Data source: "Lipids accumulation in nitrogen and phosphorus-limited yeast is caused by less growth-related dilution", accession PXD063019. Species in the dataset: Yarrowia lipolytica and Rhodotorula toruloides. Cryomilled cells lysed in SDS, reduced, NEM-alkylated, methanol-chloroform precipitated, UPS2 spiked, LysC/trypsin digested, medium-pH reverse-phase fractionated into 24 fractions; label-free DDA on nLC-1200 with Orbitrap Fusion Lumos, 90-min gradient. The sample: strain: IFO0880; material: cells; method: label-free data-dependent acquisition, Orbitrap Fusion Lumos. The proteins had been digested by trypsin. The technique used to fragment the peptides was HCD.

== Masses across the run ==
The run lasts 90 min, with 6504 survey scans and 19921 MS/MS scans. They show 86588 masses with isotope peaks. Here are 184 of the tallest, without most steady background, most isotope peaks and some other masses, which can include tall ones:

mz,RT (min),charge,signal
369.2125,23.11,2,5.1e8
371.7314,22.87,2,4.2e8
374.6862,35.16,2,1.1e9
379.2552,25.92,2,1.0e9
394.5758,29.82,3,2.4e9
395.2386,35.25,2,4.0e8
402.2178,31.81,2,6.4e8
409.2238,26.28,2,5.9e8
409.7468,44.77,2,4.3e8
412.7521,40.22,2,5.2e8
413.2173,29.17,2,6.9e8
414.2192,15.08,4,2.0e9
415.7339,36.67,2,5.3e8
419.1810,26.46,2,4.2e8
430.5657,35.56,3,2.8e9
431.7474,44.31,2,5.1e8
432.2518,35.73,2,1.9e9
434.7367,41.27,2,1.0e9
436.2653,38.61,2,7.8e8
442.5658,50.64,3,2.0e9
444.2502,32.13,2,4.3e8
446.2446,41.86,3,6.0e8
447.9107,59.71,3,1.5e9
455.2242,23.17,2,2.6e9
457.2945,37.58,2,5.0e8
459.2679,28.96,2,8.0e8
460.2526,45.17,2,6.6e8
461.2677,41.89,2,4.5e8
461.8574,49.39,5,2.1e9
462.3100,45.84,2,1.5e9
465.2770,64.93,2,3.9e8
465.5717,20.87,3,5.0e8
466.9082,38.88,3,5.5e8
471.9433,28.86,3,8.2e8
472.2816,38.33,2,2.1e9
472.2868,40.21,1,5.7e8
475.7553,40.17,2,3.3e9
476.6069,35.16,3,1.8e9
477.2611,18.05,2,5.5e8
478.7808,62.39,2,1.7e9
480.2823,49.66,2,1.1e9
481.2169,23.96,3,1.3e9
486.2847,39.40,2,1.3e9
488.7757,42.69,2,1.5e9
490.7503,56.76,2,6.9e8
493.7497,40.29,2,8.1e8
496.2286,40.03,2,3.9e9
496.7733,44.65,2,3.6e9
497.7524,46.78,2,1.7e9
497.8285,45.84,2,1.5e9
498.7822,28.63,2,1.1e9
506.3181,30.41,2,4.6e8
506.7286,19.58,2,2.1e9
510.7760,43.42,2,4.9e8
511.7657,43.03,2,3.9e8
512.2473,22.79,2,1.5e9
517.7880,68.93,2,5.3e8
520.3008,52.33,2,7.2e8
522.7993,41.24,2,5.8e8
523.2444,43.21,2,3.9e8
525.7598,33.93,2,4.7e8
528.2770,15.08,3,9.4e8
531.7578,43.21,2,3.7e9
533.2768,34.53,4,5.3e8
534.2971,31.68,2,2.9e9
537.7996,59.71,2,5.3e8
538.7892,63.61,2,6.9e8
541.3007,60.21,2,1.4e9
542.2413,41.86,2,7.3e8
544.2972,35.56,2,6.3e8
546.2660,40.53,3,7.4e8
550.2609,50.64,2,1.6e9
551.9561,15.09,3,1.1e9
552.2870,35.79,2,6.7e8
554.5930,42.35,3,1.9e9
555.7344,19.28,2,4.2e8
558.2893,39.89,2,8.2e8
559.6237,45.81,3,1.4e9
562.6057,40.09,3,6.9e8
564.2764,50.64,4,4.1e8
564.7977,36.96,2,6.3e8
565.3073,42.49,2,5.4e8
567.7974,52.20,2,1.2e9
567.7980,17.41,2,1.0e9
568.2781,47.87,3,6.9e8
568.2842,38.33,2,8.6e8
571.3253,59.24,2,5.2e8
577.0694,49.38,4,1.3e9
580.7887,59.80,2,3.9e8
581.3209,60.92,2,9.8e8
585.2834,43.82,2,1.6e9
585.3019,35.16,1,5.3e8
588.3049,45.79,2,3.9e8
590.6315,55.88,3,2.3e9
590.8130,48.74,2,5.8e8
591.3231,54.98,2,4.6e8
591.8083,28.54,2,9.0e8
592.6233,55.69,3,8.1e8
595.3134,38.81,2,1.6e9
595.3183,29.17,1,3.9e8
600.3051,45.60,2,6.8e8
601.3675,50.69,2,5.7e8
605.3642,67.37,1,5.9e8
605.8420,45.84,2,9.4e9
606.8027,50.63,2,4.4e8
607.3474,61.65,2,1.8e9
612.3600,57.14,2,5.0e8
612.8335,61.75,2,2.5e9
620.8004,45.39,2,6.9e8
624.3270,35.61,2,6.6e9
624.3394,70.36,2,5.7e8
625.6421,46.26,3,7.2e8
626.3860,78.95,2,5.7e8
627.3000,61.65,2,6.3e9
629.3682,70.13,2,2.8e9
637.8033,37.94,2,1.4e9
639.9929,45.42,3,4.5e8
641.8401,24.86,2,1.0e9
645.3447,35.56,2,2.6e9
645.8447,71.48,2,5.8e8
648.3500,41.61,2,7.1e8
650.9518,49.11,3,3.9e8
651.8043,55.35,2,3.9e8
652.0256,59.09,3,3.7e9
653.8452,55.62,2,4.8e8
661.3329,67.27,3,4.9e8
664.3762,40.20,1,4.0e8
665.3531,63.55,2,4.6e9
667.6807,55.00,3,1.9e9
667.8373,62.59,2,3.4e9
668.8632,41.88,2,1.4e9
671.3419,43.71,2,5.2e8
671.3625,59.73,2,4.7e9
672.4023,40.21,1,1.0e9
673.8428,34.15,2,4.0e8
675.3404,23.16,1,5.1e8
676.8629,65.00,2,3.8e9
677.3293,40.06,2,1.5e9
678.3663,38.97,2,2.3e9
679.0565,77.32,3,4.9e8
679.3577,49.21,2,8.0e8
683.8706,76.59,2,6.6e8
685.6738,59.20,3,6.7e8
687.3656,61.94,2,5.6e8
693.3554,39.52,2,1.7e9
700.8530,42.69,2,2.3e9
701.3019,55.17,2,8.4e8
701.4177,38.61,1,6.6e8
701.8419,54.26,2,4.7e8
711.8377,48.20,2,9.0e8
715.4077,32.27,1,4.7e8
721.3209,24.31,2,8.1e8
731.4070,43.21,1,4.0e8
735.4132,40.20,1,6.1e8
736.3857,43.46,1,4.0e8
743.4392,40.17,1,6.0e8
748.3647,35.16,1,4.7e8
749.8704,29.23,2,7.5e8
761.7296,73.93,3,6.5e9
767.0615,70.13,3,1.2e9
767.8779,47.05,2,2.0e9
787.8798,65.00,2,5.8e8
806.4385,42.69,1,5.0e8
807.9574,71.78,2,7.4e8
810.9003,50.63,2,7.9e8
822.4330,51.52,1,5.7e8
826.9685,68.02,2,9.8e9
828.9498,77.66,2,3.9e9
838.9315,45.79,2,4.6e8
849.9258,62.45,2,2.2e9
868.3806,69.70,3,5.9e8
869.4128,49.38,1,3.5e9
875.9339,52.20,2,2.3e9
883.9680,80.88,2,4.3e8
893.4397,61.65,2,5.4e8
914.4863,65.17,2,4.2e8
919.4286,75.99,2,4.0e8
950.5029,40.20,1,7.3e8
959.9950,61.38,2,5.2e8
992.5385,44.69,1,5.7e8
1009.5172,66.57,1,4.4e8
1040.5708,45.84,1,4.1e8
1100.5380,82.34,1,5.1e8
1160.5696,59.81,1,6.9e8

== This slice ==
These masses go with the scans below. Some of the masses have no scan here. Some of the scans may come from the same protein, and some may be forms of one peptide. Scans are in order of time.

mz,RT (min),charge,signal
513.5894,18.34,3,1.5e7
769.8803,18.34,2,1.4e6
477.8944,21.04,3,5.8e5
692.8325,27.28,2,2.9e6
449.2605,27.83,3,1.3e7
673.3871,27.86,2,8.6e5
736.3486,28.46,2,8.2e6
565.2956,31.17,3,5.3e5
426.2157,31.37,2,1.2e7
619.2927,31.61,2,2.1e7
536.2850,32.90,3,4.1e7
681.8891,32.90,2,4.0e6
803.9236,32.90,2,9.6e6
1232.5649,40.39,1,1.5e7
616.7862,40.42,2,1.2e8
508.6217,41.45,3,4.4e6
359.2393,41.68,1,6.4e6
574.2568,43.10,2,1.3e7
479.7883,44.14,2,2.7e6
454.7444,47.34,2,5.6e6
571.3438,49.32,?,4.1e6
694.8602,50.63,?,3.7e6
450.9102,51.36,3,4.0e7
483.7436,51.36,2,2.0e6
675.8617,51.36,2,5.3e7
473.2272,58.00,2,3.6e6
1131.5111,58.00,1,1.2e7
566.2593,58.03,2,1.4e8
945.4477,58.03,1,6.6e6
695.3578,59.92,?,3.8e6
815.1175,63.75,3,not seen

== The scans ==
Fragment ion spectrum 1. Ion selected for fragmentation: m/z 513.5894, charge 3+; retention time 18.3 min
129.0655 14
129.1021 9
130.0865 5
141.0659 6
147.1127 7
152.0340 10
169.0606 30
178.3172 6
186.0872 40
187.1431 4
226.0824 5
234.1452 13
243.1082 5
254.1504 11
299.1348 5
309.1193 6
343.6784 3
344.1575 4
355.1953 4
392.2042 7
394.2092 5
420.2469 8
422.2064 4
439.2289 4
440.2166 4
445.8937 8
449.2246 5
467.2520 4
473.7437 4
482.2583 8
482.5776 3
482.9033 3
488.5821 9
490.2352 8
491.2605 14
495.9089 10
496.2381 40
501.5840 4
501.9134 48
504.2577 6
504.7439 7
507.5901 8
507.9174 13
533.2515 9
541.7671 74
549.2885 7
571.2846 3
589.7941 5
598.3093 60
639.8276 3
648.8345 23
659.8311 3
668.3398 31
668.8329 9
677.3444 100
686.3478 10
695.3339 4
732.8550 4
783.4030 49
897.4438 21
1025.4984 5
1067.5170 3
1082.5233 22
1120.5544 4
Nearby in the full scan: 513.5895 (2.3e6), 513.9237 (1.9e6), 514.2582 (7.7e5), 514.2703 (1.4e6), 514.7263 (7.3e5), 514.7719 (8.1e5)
Suggested sequence: GQGTLGQNPHESVSK
Match confidence: 0.99
Assignments: 129.1021 (y1-H2O) | 130.0865 (y1-NH3) | 147.1127 (y1) | 169.0606 (b2-NH3) | 186.0872 (b2) | 226.0824 (b3-NH3) | 234.1452 (y2) | 243.1082 (b3) | 343.6784 (y6++) | 344.1575 (b4) | 392.2042 (y7++) | 420.2469 (y4) | 439.2289 (b5-H2O) | 440.2166 (b5-NH3) | 449.2246 (y8++) | 504.2577 (y9-H2O++) | 504.7439 (y9-NH3++) | 507.5901 (prec-H2O+++) | 507.9174 (prec-NH3+++) | 533.2515 (y10-NH3++) | 541.7671 (y10++) | 549.2885 (y5) | 589.7941 (y11-NH3++) | 598.3093 (y11++) | 639.8276 (y12-H2O++) | 648.8345 (y12++) | 668.3398 (y6-H2O) | 668.8329 (y13-NH3++) | 677.3444 (y13++) | 686.3478 (y6) | 732.8550 (y14-NH3++) | 783.4030 (y7) | 897.4438 (y8) | 1025.4984 (y9) | 1082.5233 (y10)

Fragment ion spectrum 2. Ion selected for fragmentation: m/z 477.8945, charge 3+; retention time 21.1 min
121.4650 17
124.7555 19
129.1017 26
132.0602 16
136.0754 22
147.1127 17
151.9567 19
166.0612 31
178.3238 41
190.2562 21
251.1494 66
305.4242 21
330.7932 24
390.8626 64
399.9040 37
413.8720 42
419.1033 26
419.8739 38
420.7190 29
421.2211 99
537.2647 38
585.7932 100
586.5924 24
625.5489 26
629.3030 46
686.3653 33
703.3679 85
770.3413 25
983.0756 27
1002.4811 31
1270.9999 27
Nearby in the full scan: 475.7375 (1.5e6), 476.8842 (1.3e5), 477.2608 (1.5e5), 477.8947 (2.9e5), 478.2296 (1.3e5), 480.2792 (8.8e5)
Suggested sequence: unidentified

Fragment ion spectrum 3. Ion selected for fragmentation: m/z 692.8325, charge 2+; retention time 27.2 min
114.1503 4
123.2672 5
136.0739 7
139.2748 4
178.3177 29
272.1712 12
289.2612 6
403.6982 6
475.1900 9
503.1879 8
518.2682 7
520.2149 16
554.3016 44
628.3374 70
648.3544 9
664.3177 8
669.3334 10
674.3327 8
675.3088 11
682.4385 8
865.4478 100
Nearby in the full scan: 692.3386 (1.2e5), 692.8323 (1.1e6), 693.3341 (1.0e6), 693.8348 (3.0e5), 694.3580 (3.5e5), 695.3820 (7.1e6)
Suggested sequence: YGGGGQPVDPANPR
Match confidence: 0.90
Assignments: 136.0739 (Y immonium) | 272.1712 (y2) | 503.1879 (b6-NH3) | 520.2149 (b6) | 554.3016 (y5) | 669.3334 (y6) | 865.4478 (y8)

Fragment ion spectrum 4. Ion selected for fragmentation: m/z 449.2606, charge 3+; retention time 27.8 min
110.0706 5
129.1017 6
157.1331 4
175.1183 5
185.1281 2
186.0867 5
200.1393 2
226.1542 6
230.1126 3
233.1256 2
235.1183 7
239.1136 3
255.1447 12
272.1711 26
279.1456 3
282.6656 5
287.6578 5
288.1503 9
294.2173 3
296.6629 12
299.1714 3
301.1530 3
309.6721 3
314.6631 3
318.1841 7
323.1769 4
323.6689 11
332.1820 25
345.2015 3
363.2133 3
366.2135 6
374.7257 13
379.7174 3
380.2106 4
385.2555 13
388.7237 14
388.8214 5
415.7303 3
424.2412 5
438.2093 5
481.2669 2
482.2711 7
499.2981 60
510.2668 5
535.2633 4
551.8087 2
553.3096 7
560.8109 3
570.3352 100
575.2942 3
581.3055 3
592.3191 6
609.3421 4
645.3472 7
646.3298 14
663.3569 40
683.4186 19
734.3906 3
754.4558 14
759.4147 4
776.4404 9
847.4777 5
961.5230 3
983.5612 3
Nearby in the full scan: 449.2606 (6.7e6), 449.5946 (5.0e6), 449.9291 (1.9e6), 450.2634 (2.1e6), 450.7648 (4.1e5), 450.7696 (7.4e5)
Suggested sequence: KPHTQALANLPR
Match confidence: 0.99
Assignments: 110.0706 (H immonium) | 157.1331 (internal-AL-CO) | 175.1183 (y1) | 185.1281 (internal-AL) | 186.0867 (internal-AN) | 226.1542 (b2) | 230.1126 (internal-TQ) | 235.1183 (internal-PH) | 239.1136 (internal-HT) | 255.1447 (y2-NH3) | 272.1711 (y2) | 287.6578 (b5-H2O++) | 288.1503 (b5-NH3++) | 296.6629 (b5++) | 299.1714 (internal-LAN) | 301.1530 (internal-TQA) | 323.1769 (b6-H2O++) | 323.6689 (b6-NH3++) | 332.1820 (b6++) | 345.2015 (b3-H2O) | 363.2133 (b3) | 379.7174 (b7-H2O++) | 380.2106 (b7-NH3++) | 385.2555 (y3) | 388.7237 (b7++) | 415.7303 (b8-NH3++) | 424.2412 (b8++) | 438.2093 (internal-HTQA) | 481.2669 (b9++) | 482.2711 (y4-NH3) | 499.2981 (y4) | 535.2633 (internal-PHTQA) | 551.8087 (y10-H2O++) | 553.3096 (y5-NH3) | 560.8109 (y10++) | 570.3352 (y5) | 575.2942 (b5-NH3) | 592.3191 (b5) | 609.3421 (y11++) | 645.3472 (b6-H2O) | 646.3298 (b6-NH3) | 663.3569 (b6) | 683.4186 (y6) | 754.4558 (y7) | 759.4147 (b7-NH3) | 776.4404 (b7) | 847.4777 (b8) | 961.5230 (b9) | 983.5612 (y9)

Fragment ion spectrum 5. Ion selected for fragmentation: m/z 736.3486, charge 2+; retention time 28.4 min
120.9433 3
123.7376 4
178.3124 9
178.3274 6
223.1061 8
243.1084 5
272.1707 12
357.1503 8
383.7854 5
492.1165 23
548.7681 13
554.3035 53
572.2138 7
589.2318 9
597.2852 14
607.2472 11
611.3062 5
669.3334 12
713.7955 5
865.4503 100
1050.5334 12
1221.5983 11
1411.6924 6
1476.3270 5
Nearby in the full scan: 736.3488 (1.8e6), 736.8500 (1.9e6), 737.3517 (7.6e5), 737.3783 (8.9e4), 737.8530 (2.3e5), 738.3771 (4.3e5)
Relative to scan 3, this peptide measures about 87.03 Da heavier. Recurring here: scan 3's y2, y5, y6 and y8. Shifted by that mass: that scan's b6 to 607.2472 (b7 here).
Suggested sequence: SYGGGGQPVDPANPR
Match confidence: 0.90
Assignments: 223.1061 (a2) | 243.1084 (internal-GGQ) | 272.1707 (y2) | 554.3035 (y5) | 589.2318 (b7-H2O) | 607.2472 (b7) | 611.3062 (y13++) | 669.3334 (y6) | 865.4503 (y8) | 1050.5334 (y10) | 1221.5983 (y13)

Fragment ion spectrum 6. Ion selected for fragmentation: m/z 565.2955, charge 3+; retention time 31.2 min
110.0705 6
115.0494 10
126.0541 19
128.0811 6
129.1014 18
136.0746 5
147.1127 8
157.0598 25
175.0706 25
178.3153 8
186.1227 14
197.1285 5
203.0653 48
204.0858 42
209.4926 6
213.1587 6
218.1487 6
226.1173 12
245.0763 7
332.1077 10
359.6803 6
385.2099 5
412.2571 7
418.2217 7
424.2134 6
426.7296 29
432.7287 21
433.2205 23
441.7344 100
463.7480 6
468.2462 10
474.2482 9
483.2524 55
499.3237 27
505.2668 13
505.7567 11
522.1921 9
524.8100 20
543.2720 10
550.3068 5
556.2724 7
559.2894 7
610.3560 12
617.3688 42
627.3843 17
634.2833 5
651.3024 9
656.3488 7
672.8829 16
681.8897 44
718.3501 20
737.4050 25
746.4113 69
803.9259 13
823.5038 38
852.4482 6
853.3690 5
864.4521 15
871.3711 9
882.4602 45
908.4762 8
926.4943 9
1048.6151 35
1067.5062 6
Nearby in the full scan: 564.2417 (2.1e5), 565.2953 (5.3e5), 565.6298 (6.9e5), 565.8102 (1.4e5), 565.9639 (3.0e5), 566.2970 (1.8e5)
Suggested sequence: SDEEGKPQPVQPLAAK
Match confidence: 0.99
Assignments: 129.1014 (y1-H2O) | 147.1127 (y1) | 175.0706 (a2) | 186.1227 (internal-GK) | 197.1285 (internal-PV) | 203.0653 (b2) | 218.1487 (y2) | 226.1173 (internal-PQ) | 245.0763 (internal-DE) | 332.1077 (b3) | 412.2571 (y8++) | 499.3237 (y5) | 524.8100 (y10++) | 559.2894 (prec-H2O+++) | 610.3560 (y6-NH3) | 617.3688 (y12++) | 627.3843 (y6) | 672.8829 (y13-H2O++) | 681.8897 (y13++) | 737.4050 (y14-H2O++) | 746.4113 (y14++) | 803.9259 (y15++) | 823.5038 (y8) | 853.3690 (b8-H2O) | 871.3711 (b8) | 1048.6151 (y10) | 1067.5062 (b10)

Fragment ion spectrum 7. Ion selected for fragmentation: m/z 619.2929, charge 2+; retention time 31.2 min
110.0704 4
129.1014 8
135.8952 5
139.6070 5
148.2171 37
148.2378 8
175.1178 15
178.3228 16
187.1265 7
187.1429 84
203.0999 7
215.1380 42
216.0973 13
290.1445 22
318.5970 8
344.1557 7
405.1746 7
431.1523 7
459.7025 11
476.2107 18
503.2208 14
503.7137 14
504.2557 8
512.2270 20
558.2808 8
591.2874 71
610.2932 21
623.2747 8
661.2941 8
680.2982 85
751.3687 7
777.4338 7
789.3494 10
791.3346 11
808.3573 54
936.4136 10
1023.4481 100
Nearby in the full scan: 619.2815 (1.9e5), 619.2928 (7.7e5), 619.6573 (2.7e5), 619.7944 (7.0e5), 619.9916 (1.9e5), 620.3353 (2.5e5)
Suggested sequence: TLSQQGFADDR
Match confidence: 0.99
Assignments: 175.1178 (y1) | 187.1429 (a2) | 215.1380 (b2) | 216.0973 (internal-SQ) | 290.1445 (y2) | 344.1557 (internal-SQQ) | 405.1746 (y3) | 459.7025 (y8-H2O++) | 476.2107 (y4) | 503.2208 (y9-H2O++) | 503.7137 (y9-NH3++) | 512.2270 (y9++) | 558.2808 (b5) | 610.2932 (prec-H2O++) | 623.2747 (y5) | 680.2982 (y6) | 791.3346 (y7-NH3) | 808.3573 (y7) | 936.4136 (y8) | 1023.4481 (y9)

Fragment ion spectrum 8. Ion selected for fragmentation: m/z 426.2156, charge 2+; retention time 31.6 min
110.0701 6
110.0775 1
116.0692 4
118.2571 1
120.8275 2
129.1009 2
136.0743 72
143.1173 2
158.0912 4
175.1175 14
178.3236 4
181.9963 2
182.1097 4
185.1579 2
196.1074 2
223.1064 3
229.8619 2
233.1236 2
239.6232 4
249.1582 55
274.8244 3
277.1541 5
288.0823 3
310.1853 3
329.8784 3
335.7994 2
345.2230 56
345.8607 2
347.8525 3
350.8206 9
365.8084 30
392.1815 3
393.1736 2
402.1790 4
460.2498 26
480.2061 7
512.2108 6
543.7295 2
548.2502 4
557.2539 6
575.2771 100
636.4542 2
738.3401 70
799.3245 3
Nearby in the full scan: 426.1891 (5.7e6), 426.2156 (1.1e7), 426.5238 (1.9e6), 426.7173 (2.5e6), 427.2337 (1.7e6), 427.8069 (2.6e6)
Suggested sequence: LYDDGIR
Match confidence: 0.98
Assignments: 136.0743 (Y immonium) | 158.0912 (y1-NH3) | 175.1175 (y1) | 249.1582 (a2) | 277.1541 (b2) | 288.0823 (internal-DDG) | 345.2230 (y3) | 392.1815 (b3) | 460.2498 (y4) | 575.2771 (y5) | 738.3401 (y6)

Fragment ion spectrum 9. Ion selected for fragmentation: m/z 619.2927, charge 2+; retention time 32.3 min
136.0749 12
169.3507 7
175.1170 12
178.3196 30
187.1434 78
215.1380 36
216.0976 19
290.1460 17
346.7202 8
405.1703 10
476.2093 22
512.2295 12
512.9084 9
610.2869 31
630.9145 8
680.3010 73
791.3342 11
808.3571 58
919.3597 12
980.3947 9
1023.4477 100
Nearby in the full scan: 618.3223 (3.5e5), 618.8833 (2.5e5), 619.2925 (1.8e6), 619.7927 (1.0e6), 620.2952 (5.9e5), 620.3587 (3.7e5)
The same precursor as scan 7. Shared peaks include scan 7's y1, y2, y3, y4, y6, y7, y9 and y9++.
Suggested sequence: TLSQQGFADDR
Match confidence: 0.99
Assignments: 175.1170 (y1) | 187.1434 (a2) | 215.1380 (b2) | 216.0976 (internal-SQ) | 290.1460 (y2) | 405.1703 (y3) | 476.2093 (y4) | 512.2295 (y9++) | 610.2869 (prec-H2O++) | 680.3010 (y6) | 791.3342 (y7-NH3) | 808.3571 (y7) | 1023.4477 (y9)

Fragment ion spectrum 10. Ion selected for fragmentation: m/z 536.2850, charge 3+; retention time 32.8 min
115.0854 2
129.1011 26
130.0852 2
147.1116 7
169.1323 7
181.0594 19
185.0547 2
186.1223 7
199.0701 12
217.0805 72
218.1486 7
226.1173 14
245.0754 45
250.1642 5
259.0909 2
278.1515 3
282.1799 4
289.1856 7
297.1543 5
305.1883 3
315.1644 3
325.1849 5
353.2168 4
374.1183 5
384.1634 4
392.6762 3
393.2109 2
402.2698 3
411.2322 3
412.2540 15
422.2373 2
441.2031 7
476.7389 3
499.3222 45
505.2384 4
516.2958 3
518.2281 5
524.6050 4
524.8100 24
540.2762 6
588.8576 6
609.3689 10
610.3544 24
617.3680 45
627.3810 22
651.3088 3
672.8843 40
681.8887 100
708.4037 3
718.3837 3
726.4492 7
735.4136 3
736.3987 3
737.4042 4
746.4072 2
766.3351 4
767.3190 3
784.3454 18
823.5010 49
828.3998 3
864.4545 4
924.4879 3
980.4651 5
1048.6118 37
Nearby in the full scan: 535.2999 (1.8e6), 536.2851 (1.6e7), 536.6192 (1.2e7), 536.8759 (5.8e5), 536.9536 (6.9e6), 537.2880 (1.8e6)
Compared with scan 6, this peptide measures about 87.03 Da lighter. The peaks in common include that scan's y6, y8, y8++, y10, y10++, y12++, y13++ and y14++. Shifted by that mass: scan 6's b3 to 245.0754 (b2 here), b8 to 784.3454 (b7 here), b10 to 980.4651 (b9 here).
Suggested sequence: DEEGKPQPVQPLAAK
Match confidence: 0.99
Assignments: 129.1011 (y1-H2O) | 130.0852 (y1-NH3) | 147.1116 (y1) | 186.1223 (internal-GK) | 217.0805 (a2) | 218.1486 (y2) | 226.1173 (internal-PQ) | 245.0754 (b2) | 250.1642 (y5++) | 259.0909 (internal-EE) | 282.1799 (internal-PLA) | 289.1856 (y3) | 297.1543 (internal-EGK-H2O) | 315.1644 (internal-EGK) | 325.1849 (internal-QPV) | 353.2168 (internal-PLAA) | 374.1183 (b3) | 384.1634 (b7-NH3++) | 392.6762 (b7++) | 402.2698 (y4) | 411.2322 (internal-GKPQ) | 412.2540 (y8++) | 422.2373 (internal-PQPV) | 441.2031 (b8++) | 499.3222 (y5) | 516.2958 (y10-NH3++) | 524.8100 (y10++) | 588.8576 (y11++) | 610.3544 (y6-NH3) | 617.3680 (y12++) | 627.3810 (y6) | 672.8843 (y13-H2O++) | 681.8887 (y13++) | 726.4492 (y7) | 737.4042 (y14-H2O++) | 746.4072 (y14++) | 766.3351 (b7-H2O) | 767.3190 (b7-NH3) | 784.3454 (b7) | 823.5010 (y8) | 980.4651 (b9) | 1048.6118 (y10)

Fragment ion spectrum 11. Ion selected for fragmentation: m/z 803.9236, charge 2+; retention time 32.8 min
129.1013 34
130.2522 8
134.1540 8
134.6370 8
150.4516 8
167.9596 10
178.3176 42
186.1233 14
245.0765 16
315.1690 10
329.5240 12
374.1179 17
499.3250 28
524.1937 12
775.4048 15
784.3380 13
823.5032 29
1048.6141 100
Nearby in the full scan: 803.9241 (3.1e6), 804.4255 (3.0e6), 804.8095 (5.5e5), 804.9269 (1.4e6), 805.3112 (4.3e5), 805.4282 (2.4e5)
The same neutral mass as scan 10, in a different charge state and at about the same time. The peaks in common include scan 10's b2, b3, b7, y5, y8 and y10.
Suggested sequence: DEEGKPQPVQPLAAK
Match confidence: 0.90
Assignments: 129.1013 (y1-H2O) | 186.1233 (internal-GK) | 245.0765 (b2) | 374.1179 (b3) | 499.3250 (y5) | 784.3380 (b7) | 823.5032 (y8) | 1048.6141 (y10)

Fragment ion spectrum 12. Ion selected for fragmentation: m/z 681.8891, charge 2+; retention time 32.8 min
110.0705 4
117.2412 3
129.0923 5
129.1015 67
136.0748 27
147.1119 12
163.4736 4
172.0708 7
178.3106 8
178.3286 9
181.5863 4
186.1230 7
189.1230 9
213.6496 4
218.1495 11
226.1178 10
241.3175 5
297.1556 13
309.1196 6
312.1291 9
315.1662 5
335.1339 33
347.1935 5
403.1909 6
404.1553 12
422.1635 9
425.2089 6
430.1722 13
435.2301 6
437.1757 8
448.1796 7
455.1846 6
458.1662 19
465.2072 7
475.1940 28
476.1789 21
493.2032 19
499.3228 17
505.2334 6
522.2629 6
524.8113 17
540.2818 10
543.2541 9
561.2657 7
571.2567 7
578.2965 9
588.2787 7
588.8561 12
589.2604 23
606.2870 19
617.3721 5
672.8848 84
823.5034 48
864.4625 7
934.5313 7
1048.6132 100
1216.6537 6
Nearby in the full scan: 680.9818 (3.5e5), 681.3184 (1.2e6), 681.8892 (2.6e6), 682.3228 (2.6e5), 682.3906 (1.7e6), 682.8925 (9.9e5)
Relative to scan 11, this peptide measures about 244.07 Da lighter. The two peak together, so the shorter may have broken off the longer in the ion source. Shared peaks include that scan's y5, y8 and y10. Shifted by that mass: scan 11's b7 to 540.2818 (b5 here).
Suggested sequence: EGKPQPVQPLAAK
Match confidence: 0.99
Assignments: 129.1015 (y1-H2O) | 147.1119 (y1) | 186.1230 (internal-GK) | 218.1495 (y2) | 226.1178 (internal-PQ) | 297.1556 (b3-H2O) | 315.1662 (b3) | 499.3228 (y5) | 522.2629 (b5-H2O) | 524.8113 (y10++) | 540.2818 (b5) | 588.8561 (y11++) | 617.3721 (y12++) | 672.8848 (prec-H2O++) | 823.5034 (y8) | 864.4625 (b8) | 934.5313 (y9-NH3) | 1048.6132 (y10) | 1216.6537 (b12)

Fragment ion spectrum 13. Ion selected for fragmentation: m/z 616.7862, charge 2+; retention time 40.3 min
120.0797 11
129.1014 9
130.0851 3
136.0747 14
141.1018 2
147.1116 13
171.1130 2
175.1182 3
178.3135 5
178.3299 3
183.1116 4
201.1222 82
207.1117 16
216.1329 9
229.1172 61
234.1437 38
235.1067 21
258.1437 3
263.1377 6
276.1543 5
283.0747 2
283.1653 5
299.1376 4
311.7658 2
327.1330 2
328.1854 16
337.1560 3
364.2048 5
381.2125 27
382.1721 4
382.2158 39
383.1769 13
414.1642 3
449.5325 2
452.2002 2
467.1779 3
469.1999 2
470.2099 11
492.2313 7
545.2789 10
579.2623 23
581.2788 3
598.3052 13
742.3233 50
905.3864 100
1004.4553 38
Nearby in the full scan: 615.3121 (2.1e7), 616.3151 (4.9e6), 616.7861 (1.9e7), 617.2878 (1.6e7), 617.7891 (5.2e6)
Suggested sequence: DLVYYSSEEK
Match confidence: 0.99
Assignments: 129.1014 (y1-H2O) | 130.0851 (y1-NH3) | 136.0747 (Y immonium) | 147.1116 (y1) | 201.1222 (a2) | 229.1172 (b2) | 258.1437 (y2-H2O) | 263.1377 (internal-VY) | 276.1543 (y2) | 299.1376 (internal-YY-CO) | 327.1330 (internal-YY) | 328.1854 (b3) | 414.1642 (internal-YYS) | 467.1779 (internal-YSSE) | 492.2313 (y4) | 579.2623 (y5) | 742.3233 (y6) | 905.3864 (y7) | 1004.4553 (y8)

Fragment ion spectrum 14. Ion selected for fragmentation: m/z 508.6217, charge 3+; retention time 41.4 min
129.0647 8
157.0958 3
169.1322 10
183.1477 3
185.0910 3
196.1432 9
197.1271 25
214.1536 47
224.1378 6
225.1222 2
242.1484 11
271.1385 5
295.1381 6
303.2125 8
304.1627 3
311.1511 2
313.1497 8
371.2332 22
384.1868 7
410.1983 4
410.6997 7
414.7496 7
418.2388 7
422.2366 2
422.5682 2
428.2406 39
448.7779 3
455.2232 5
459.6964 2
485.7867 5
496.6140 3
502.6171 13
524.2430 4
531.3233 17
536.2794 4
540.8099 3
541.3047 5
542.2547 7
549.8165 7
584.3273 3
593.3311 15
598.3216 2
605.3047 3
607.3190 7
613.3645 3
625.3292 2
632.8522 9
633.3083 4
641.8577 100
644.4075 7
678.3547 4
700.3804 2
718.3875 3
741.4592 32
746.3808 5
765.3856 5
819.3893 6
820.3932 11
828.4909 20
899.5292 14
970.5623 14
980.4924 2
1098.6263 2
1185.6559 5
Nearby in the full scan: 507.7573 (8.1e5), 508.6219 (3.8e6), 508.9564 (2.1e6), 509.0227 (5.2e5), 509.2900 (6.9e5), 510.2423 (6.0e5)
Suggested sequence: QIPSQAASPILDRK
Match confidence: 0.99
Assignments: 157.0958 (internal-PS-CO) | 185.0910 (internal-PS) | 214.1536 (a2) | 224.1378 (b2-H2O) | 225.1222 (b2-NH3) | 242.1484 (b2) | 271.1385 (internal-QAA) | 295.1381 (internal-PSQ-H2O) | 303.2125 (y2) | 313.1497 (internal-PSQ) | 371.2332 (y6++) | 384.1868 (internal-PSQA) | 414.7496 (y7++) | 418.2388 (y3) | 428.2406 (y12+++) | 455.2232 (internal-PSQAA) | 485.7867 (y9++) | 502.6171 (prec-H2O+++) | 531.3233 (y4) | 536.2794 (b5-H2O) | 540.8099 (y10-H2O++) | 541.3047 (y10-NH3++) | 542.2547 (internal-PSQAAS) | 549.8165 (y10++) | 584.3273 (y11-H2O++) | 593.3311 (y11++) | 607.3190 (b6-H2O) | 625.3292 (b6) | 632.8522 (y12-H2O++) | 641.8577 (y12++) | 644.4075 (y5) | 678.3547 (b7-H2O) | 741.4592 (y6) | 765.3856 (b8-H2O) | 828.4909 (y7) | 899.5292 (y8) | 970.5623 (y9) | 1098.6263 (y10) | 1185.6559 (y11)

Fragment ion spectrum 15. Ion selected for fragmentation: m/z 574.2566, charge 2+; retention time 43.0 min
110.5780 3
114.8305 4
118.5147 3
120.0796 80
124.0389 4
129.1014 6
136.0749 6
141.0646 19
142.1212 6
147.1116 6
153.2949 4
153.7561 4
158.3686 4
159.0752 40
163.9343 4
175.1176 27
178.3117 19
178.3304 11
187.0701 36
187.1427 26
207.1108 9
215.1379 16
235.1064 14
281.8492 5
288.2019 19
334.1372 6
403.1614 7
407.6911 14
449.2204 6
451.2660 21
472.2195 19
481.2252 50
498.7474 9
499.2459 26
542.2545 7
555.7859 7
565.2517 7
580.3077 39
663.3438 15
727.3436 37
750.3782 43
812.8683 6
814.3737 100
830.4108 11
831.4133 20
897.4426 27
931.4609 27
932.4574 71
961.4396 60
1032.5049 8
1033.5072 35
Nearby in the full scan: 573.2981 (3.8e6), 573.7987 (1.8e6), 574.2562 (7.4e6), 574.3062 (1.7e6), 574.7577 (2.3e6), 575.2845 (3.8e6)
Suggested sequence: GEFSM(+15.99)EYLR
Match confidence: 0.99
Assignments: 120.0796 (F immonium) | 136.0749 (Y immonium) | 159.0752 (a2) | 175.1176 (y1) | 187.0701 (b2) | 207.1108 (internal-FS-CO) | 235.1064 (internal-FS) | 288.2019 (y2) | 334.1372 (b3) | 403.1614 (b4-H2O) | 407.6911 (y6++) | 451.2660 (y3) | 472.2195 (y7-H2O++) | 481.2252 (y7++) | 542.2545 (prec-CH4SO++) | 565.2517 (prec-H2O++) | 580.3077 (y4) | 663.3438 (y5-CH4SO) | 727.3436 (y5) | 750.3782 (y6-CH4SO) | 814.3737 (y6) | 897.4426 (y7-CH4SO) | 961.4396 (y7)

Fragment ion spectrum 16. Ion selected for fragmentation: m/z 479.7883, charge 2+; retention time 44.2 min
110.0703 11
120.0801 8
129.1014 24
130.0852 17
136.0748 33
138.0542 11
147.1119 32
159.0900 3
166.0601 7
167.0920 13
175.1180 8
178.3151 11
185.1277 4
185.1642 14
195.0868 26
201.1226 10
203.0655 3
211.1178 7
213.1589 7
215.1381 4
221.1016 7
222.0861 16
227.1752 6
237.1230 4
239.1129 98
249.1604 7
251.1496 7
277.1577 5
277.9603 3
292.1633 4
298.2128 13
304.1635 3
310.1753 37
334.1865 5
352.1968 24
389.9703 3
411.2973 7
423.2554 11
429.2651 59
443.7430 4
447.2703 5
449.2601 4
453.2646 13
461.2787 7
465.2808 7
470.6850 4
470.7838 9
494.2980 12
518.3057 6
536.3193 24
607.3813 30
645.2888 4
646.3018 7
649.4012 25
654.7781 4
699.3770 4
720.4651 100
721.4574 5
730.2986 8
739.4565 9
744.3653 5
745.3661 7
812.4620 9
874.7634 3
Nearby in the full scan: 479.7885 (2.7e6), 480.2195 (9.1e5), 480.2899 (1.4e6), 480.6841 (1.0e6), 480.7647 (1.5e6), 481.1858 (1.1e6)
Suggested sequence: THLLALYK
Match confidence: 0.99
Assignments: 110.0703 (H immonium) | 129.1014 (y1-H2O) | 130.0852 (y1-NH3) | 136.0748 (Y immonium) | 147.1119 (y1) | 185.1277 (internal-LA) | 211.1178 (a2) | 221.1016 (b2-H2O) | 227.1752 (internal-LL) | 239.1129 (b2) | 251.1496 (internal-HL) | 292.1633 (y2-H2O) | 298.2128 (internal-LLA) | 310.1753 (y2) | 334.1865 (b3-H2O) | 352.1968 (b3) | 411.2973 (internal-LLAL) | 423.2554 (y3) | 429.2651 (y7++) | 447.2703 (b4-H2O) | 465.2808 (b4) | 470.7838 (prec-H2O++) | 494.2980 (y4) | 518.3057 (b5-H2O) | 536.3193 (b5) | 607.3813 (y5) | 649.4012 (b6) | 720.4651 (y6) | 812.4620 (b7)

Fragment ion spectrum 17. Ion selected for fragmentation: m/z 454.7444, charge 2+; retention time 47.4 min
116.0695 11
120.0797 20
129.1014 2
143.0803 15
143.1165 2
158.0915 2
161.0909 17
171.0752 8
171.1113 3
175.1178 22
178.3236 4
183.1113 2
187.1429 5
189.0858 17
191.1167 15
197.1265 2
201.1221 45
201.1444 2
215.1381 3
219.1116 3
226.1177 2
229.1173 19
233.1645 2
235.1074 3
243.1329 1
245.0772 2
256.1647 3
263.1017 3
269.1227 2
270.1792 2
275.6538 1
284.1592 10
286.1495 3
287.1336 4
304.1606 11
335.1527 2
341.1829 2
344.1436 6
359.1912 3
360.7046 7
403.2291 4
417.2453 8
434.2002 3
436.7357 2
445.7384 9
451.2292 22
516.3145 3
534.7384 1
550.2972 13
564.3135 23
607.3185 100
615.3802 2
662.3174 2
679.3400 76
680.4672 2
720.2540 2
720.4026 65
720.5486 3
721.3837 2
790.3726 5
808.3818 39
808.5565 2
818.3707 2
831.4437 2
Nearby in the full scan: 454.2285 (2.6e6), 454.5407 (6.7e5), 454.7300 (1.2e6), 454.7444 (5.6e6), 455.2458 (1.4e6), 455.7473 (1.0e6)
Suggested sequence: STLGVFER
Match confidence: 0.98
Assignments: 120.0797 (F immonium) | 143.1165 (internal-LG-CO) | 158.0915 (y1-NH3) | 161.0909 (a2) | 171.0752 (b2-H2O) | 171.1113 (internal-LG) | 175.1178 (y1) | 187.1429 (internal-TL-CO) | 189.0858 (b2) | 197.1265 (internal-TL-H2O) | 215.1381 (internal-TL) | 270.1792 (internal-LGV) | 275.6538 (y4++) | 284.1592 (b3-H2O) | 286.1495 (y2-H2O) | 287.1336 (y2-NH3) | 304.1606 (y2) | 341.1829 (b4-H2O) | 359.1912 (b4) | 360.7046 (y6++) | 417.2453 (internal-LGVF) | 434.2002 (y3-NH3) | 445.7384 (prec-H2O++) | 451.2292 (y3) | 550.2972 (y4) | 607.3185 (y5) | 720.4026 (y6)

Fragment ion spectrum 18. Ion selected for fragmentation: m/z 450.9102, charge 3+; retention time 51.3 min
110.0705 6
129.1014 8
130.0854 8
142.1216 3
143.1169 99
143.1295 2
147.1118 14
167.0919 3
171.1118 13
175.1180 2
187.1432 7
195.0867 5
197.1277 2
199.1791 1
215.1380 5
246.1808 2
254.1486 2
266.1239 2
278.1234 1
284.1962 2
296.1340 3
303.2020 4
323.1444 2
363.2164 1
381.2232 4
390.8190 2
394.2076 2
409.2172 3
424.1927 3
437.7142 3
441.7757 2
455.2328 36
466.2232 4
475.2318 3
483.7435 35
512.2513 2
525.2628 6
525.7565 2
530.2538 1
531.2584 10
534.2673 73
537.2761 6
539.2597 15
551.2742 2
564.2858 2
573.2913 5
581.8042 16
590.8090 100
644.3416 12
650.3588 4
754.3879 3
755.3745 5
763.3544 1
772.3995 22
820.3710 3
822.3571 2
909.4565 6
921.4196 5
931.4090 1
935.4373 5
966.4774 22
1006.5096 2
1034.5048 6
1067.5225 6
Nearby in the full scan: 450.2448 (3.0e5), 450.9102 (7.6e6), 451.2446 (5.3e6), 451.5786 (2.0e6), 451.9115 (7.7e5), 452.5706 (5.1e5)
Suggested sequence: GILTGHQIC(+125.05)GVK
Match confidence: 0.99
Assignments: 110.0705 (H immonium) | 129.1014 (y1-H2O) | 130.0854 (y1-NH3) | 143.1169 (a2) | 147.1118 (y1) | 167.0919 (internal-GH-CO) | 171.1118 (b2) | 187.1432 (internal-LT-CO) | 195.0867 (internal-GH) | 197.1277 (internal-LT-H2O) | 215.1380 (internal-LT) | 246.1808 (y2) | 266.1239 (internal-HQ) | 278.1234 (internal-TGH-H2O) | 284.1962 (b3) | 296.1340 (internal-TGH) | 303.2020 (y3) | 323.1444 (internal-GHQ) | 394.2076 (y10+++) | 409.2172 (internal-LTGH) | 424.1927 (internal-TGHQ) | 455.2328 (y7++) | 475.2318 (y8-NH3++) | 483.7435 (y8++) | 525.2628 (y9-H2O++) | 525.7565 (y9-NH3++) | 531.2584 (y4) | 534.2673 (y9++) | 581.8042 (y10-H2O++) | 590.8090 (y10++) | 644.3416 (y5) | 755.3745 (y6-NH3) | 772.3995 (y6) | 909.4565 (y7) | 966.4774 (y8) | 1067.5225 (y9)

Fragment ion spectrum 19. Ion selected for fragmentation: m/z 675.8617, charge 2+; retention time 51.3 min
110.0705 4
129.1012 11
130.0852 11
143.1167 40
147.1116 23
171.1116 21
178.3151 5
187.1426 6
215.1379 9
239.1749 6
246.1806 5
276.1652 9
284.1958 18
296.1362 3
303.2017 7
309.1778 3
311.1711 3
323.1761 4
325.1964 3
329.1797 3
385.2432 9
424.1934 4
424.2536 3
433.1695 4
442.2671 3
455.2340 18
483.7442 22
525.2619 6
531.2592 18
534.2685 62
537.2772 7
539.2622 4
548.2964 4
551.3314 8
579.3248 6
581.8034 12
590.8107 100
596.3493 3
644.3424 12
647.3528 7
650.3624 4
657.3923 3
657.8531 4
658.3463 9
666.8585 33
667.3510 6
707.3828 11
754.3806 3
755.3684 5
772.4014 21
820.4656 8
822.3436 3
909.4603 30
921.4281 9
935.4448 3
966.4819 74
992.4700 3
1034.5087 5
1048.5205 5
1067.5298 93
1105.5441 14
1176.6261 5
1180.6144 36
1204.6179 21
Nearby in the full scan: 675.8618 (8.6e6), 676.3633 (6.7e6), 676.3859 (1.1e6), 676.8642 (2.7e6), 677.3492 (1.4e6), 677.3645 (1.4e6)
Same neutral mass as scan 18, in a different charge state and at about the same time. The peaks in common include that scan's y6, y7, y7++, y8, y8++, y9, y9++ and y10++.
Suggested sequence: GILTGHQIC(+125.05)GVK
Match confidence: 0.99
Assignments: 110.0705 (H immonium) | 129.1012 (y1-H2O) | 130.0852 (y1-NH3) | 143.1167 (a2) | 147.1116 (y1) | 171.1116 (b2) | 187.1426 (internal-LT-CO) | 215.1379 (internal-LT) | 246.1806 (y2) | 284.1958 (b3) | 296.1362 (internal-TGH) | 303.2017 (y3) | 385.2432 (b4) | 424.1934 (internal-TGHQ) | 424.2536 (b5-H2O) | 442.2671 (b5) | 455.2340 (y7++) | 483.7442 (y8++) | 525.2619 (y9-H2O++) | 531.2592 (y4) | 534.2685 (y9++) | 551.3314 (a6) | 579.3248 (b6) | 581.8034 (y10-H2O++) | 590.8107 (y10++) | 644.3424 (y5) | 647.3528 (y11++) | 666.8585 (prec-H2O++) | 667.3510 (prec-NH3++) | 707.3828 (b7) | 755.3684 (y6-NH3) | 772.4014 (y6) | 820.4656 (b8) | 909.4603 (y7) | 966.4819 (y8) | 1048.5205 (b9) | 1067.5298 (y9) | 1105.5441 (b10) | 1176.6261 (a11) | 1180.6144 (y10) | 1204.6179 (b11)

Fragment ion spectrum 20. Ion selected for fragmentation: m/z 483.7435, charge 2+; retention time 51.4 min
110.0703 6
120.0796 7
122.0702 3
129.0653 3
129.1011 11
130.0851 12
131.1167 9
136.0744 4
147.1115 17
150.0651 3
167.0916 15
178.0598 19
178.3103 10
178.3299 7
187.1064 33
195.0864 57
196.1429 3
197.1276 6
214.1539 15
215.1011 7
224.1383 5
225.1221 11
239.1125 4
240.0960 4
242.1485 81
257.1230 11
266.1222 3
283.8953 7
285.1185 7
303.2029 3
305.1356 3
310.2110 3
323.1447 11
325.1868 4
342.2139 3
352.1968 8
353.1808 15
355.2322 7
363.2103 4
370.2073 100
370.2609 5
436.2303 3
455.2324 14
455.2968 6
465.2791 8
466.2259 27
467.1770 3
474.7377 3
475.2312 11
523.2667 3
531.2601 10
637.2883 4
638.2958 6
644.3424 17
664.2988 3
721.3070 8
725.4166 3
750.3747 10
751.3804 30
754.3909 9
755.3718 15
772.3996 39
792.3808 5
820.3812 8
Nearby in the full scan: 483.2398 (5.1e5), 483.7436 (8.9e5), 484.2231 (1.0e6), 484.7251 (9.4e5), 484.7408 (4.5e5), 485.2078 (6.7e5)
Compared with scan 18, the neutral mass is about 384.24 Da lighter. The two peak together, so the shorter may have broken off the longer in the ion source. The peaks in common include scan 18's y1, y3, y4, y5, y6 and y7++.
Suggested sequence: GHQIC(+125.05)GVK
Match confidence: 0.99
Assignments: 110.0703 (H immonium) | 129.1011 (y1-H2O) | 130.0851 (y1-NH3) | 147.1115 (y1) | 167.0916 (a2) | 195.0864 (b2) | 303.2029 (y3) | 305.1356 (b3-H2O) | 323.1447 (b3) | 436.2303 (b4) | 455.2324 (y7++) | 474.7377 (prec-H2O++) | 475.2312 (prec-NH3++) | 531.2601 (y4) | 644.3424 (y5) | 721.3070 (b6) | 755.3718 (y6-NH3) | 772.3996 (y6) | 792.3808 (a7) | 820.3812 (b7)

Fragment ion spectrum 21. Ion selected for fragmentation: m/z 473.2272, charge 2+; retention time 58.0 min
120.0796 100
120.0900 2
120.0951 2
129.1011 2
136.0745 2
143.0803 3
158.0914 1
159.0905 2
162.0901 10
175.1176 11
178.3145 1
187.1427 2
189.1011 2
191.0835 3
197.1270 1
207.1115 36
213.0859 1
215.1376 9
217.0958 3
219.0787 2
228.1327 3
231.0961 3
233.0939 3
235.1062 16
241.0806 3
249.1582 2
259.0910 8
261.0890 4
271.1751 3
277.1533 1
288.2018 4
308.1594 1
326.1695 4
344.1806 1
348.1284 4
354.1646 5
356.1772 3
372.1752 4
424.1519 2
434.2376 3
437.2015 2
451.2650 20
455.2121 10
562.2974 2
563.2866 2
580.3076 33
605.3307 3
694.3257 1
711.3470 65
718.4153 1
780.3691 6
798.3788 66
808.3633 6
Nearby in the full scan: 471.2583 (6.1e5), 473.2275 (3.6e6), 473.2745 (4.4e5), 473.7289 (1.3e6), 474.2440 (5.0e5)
Compared with scan 15, this peptide measures about 202.06 Da lighter. Shared peaks include that scan's y1, y2, y3 and y4.
Suggested sequence: FSMEYLR
Match confidence: 0.99
Assignments: 120.0796 (F immonium) | 136.0745 (Y immonium) | 158.0914 (y1-NH3) | 175.1176 (y1) | 191.0835 (internal-SM-CO) | 207.1115 (a2) | 217.0958 (b2-H2O) | 219.0787 (internal-SM) | 233.0939 (internal-ME-CO) | 235.1062 (b2) | 249.1582 (internal-YL-CO) | 261.0890 (internal-ME) | 271.1751 (y2-NH3) | 277.1533 (internal-YL) | 288.2018 (y2) | 356.1772 (y5++) | 424.1519 (internal-MEY) | 434.2376 (y3-NH3) | 451.2650 (y3) | 562.2974 (y4-H2O) | 580.3076 (y4) | 694.3257 (y5-NH3) | 711.3470 (y5) | 780.3691 (y6-H2O) | 798.3788 (y6)

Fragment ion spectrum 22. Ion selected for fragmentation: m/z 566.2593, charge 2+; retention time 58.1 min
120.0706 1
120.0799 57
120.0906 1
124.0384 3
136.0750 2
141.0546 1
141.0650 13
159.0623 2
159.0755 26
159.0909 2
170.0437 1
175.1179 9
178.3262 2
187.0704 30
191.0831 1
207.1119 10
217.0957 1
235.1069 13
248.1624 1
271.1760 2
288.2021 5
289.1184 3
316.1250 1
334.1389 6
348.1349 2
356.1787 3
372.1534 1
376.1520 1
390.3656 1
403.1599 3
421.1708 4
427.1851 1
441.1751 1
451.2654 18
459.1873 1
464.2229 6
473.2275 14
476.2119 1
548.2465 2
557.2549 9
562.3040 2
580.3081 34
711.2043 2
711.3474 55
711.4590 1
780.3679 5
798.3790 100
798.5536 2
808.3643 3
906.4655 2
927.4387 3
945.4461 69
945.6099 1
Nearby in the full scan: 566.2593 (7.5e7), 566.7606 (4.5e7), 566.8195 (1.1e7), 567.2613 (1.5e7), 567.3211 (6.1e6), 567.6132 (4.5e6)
Compared with scan 15, this peptide measures about 15.99 Da lighter. The peaks in common include that scan's b2, b3, y1, y2, y3 and y4. Shifted by that mass, divided by the ion's charge: scan 15's y5 to 711.3474, y6 to 798.3790, y7 to 945.4461, y7++ to 473.2275.
Suggested sequence: GEFSMEYLR
Match confidence: 0.99
Assignments: 120.0799 (F immonium) | 136.0750 (Y immonium) | 159.0755 (a2) | 175.1179 (y1) | 187.0704 (b2) | 207.1119 (internal-FS-CO) | 217.0957 (internal-FS-H2O) | 235.1069 (internal-FS) | 271.1760 (y2-NH3) | 288.2021 (y2) | 316.1250 (b3-H2O) | 334.1389 (b3) | 356.1787 (y5++) | 403.1599 (b4-H2O) | 421.1708 (b4) | 451.2654 (y3) | 464.2229 (y7-H2O++) | 473.2275 (y7++) | 557.2549 (prec-H2O++) | 580.3081 (y4) | 711.3474 (y5) | 780.3679 (y6-H2O) | 798.3790 (y6) | 927.4387 (y7-H2O) | 945.4461 (y7)

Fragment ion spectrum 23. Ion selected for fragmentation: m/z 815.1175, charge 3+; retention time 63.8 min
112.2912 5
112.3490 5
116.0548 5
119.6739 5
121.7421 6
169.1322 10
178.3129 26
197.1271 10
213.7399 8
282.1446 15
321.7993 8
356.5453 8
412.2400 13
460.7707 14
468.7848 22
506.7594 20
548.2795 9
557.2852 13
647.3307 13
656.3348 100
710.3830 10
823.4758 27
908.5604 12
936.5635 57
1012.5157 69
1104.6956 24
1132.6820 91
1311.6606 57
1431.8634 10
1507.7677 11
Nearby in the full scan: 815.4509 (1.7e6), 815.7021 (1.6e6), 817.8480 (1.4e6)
Suggested sequence: SRPAQLLGLPVPTTPQQQQQQK
Match confidence: 0.60
Assignments: 169.1322 (internal-PV-CO) | 197.1271 (internal-PV) | 412.2400 (b8++) | 468.7848 (b9++) | 506.7594 (y8++) | 548.2795 (y9-H2O++) | 557.2852 (y9++) | 647.3307 (y11-H2O++) | 656.3348 (y11++) | 823.4758 (b8) | 908.5604 (a9) | 936.5635 (b9) | 1012.5157 (y8) | 1132.6820 (b11) | 1311.6606 (y11)

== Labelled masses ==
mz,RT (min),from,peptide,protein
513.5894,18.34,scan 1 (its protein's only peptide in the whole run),GQGTLGQNPHESVSK,Uncharacterized protein (A0A0K3CGG7) (rests on one peptide)
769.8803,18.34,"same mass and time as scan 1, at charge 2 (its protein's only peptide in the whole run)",GQGTLGQNPHESVSK,Uncharacterized protein (A0A0K3CGG7) (rests on one peptide)
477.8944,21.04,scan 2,unassigned,-
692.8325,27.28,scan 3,YGGGGQPVDPANPR,Complex 1 LYR protein domain-containing protein (A0A0K3CMS8)
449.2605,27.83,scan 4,KPHTQALANLPR,Complex 1 LYR protein domain-containing protein (A0A0K3CMS8)
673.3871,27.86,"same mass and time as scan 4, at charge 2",KPHTQALANLPR,Complex 1 LYR protein domain-containing protein (A0A0K3CMS8)
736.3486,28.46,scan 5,SYGGGGQPVDPANPR,Complex 1 LYR protein domain-containing protein (A0A0K3CMS8)
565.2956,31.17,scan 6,SDEEGKPQPVQPLAAK,"Elongation factor G, mitochondrial (A0A0K3C9M7)"
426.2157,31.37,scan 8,LYDDGIR,5-oxoprolinase (A0A0K3CGA1)
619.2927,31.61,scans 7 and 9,TLSQQGFADDR,5-oxoprolinase (A0A0K3CGA1)
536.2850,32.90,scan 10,DEEGKPQPVQPLAAK,"Elongation factor G, mitochondrial (A0A0K3C9M7)"
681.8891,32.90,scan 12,EGKPQPVQPLAAK,"Elongation factor G, mitochondrial (A0A0K3C9M7)"
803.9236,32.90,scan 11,DEEGKPQPVQPLAAK,"Elongation factor G, mitochondrial (A0A0K3C9M7)"
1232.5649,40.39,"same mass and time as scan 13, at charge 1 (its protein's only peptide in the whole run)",DLVYYSSEEK,RHTO0S03e08526g1_1 (A0A061ALC0) (rests on one peptide)
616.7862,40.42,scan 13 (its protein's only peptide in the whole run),DLVYYSSEEK,RHTO0S03e08526g1_1 (A0A061ALC0) (rests on one peptide)
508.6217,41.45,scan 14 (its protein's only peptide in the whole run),QIPSQAASPILDRK,t-SNARE affecting a late Golgi compartment protein 1 (A0A0K3CVZ9) (rests on one peptide)
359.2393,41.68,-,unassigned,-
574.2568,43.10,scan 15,GEFSM(+15.99)EYLR,"Elongation factor G, mitochondrial (A0A0K3C9M7)"
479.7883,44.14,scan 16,THLLALYK,Complex 1 LYR protein domain-containing protein (A0A0K3CMS8)
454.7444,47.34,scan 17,STLGVFER,Exocyst complex component SEC5 (A0A0K3CJY4)
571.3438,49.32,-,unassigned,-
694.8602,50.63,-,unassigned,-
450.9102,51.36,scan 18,GILTGHQIC(+125.05)GVK,"Elongation factor G, mitochondrial (A0A0K3C9M7)"
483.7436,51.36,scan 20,GHQIC(+125.05)GVK,"Elongation factor G, mitochondrial (A0A0K3C9M7)"
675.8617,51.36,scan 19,GILTGHQIC(+125.05)GVK,"Elongation factor G, mitochondrial (A0A0K3C9M7)"
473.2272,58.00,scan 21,FSMEYLR,"Elongation factor G, mitochondrial (A0A0K3C9M7)"
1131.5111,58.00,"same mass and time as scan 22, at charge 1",GEFSMEYLR,"Elongation factor G, mitochondrial (A0A0K3C9M7)"
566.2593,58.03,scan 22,GEFSMEYLR,"Elongation factor G, mitochondrial (A0A0K3C9M7)"
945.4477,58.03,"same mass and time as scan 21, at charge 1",FSMEYLR,"Elongation factor G, mitochondrial (A0A0K3C9M7)"
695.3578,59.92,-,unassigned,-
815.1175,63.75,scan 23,SRPAQLLGLPVPTTPQQQQQQK (uncertain),"Exocyst complex component SEC5 (A0A0K3CJY4), if the peptide is right"

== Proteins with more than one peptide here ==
- Scans 3, 4, 5 and 16: 4 peptides of Complex 1 LYR protein domain-containing protein (FGENESH: predicted gene_8.187, A0A0K3CMS8). These scans cover residues 3-14, 27-34 and 166-180 of its 184 residues.
- Scans 6, 10, 11, 12, 15, 18, 19, 20, 21 and 22: 7 peptides of Elongation factor G, mitochondrial (FGENESH: predicted gene_2.367, A0A0K3C9M7). These scans cover residues 55-70, 643-654 and 757-765 of its 789 residues.
- Scans 7, 8 and 9: 2 peptides of 5-oxoprolinase (FGENESH: predicted gene_7.209, A0A0K3CGA1). These scans cover residues 213-219 and 597-607 of its 766 residues.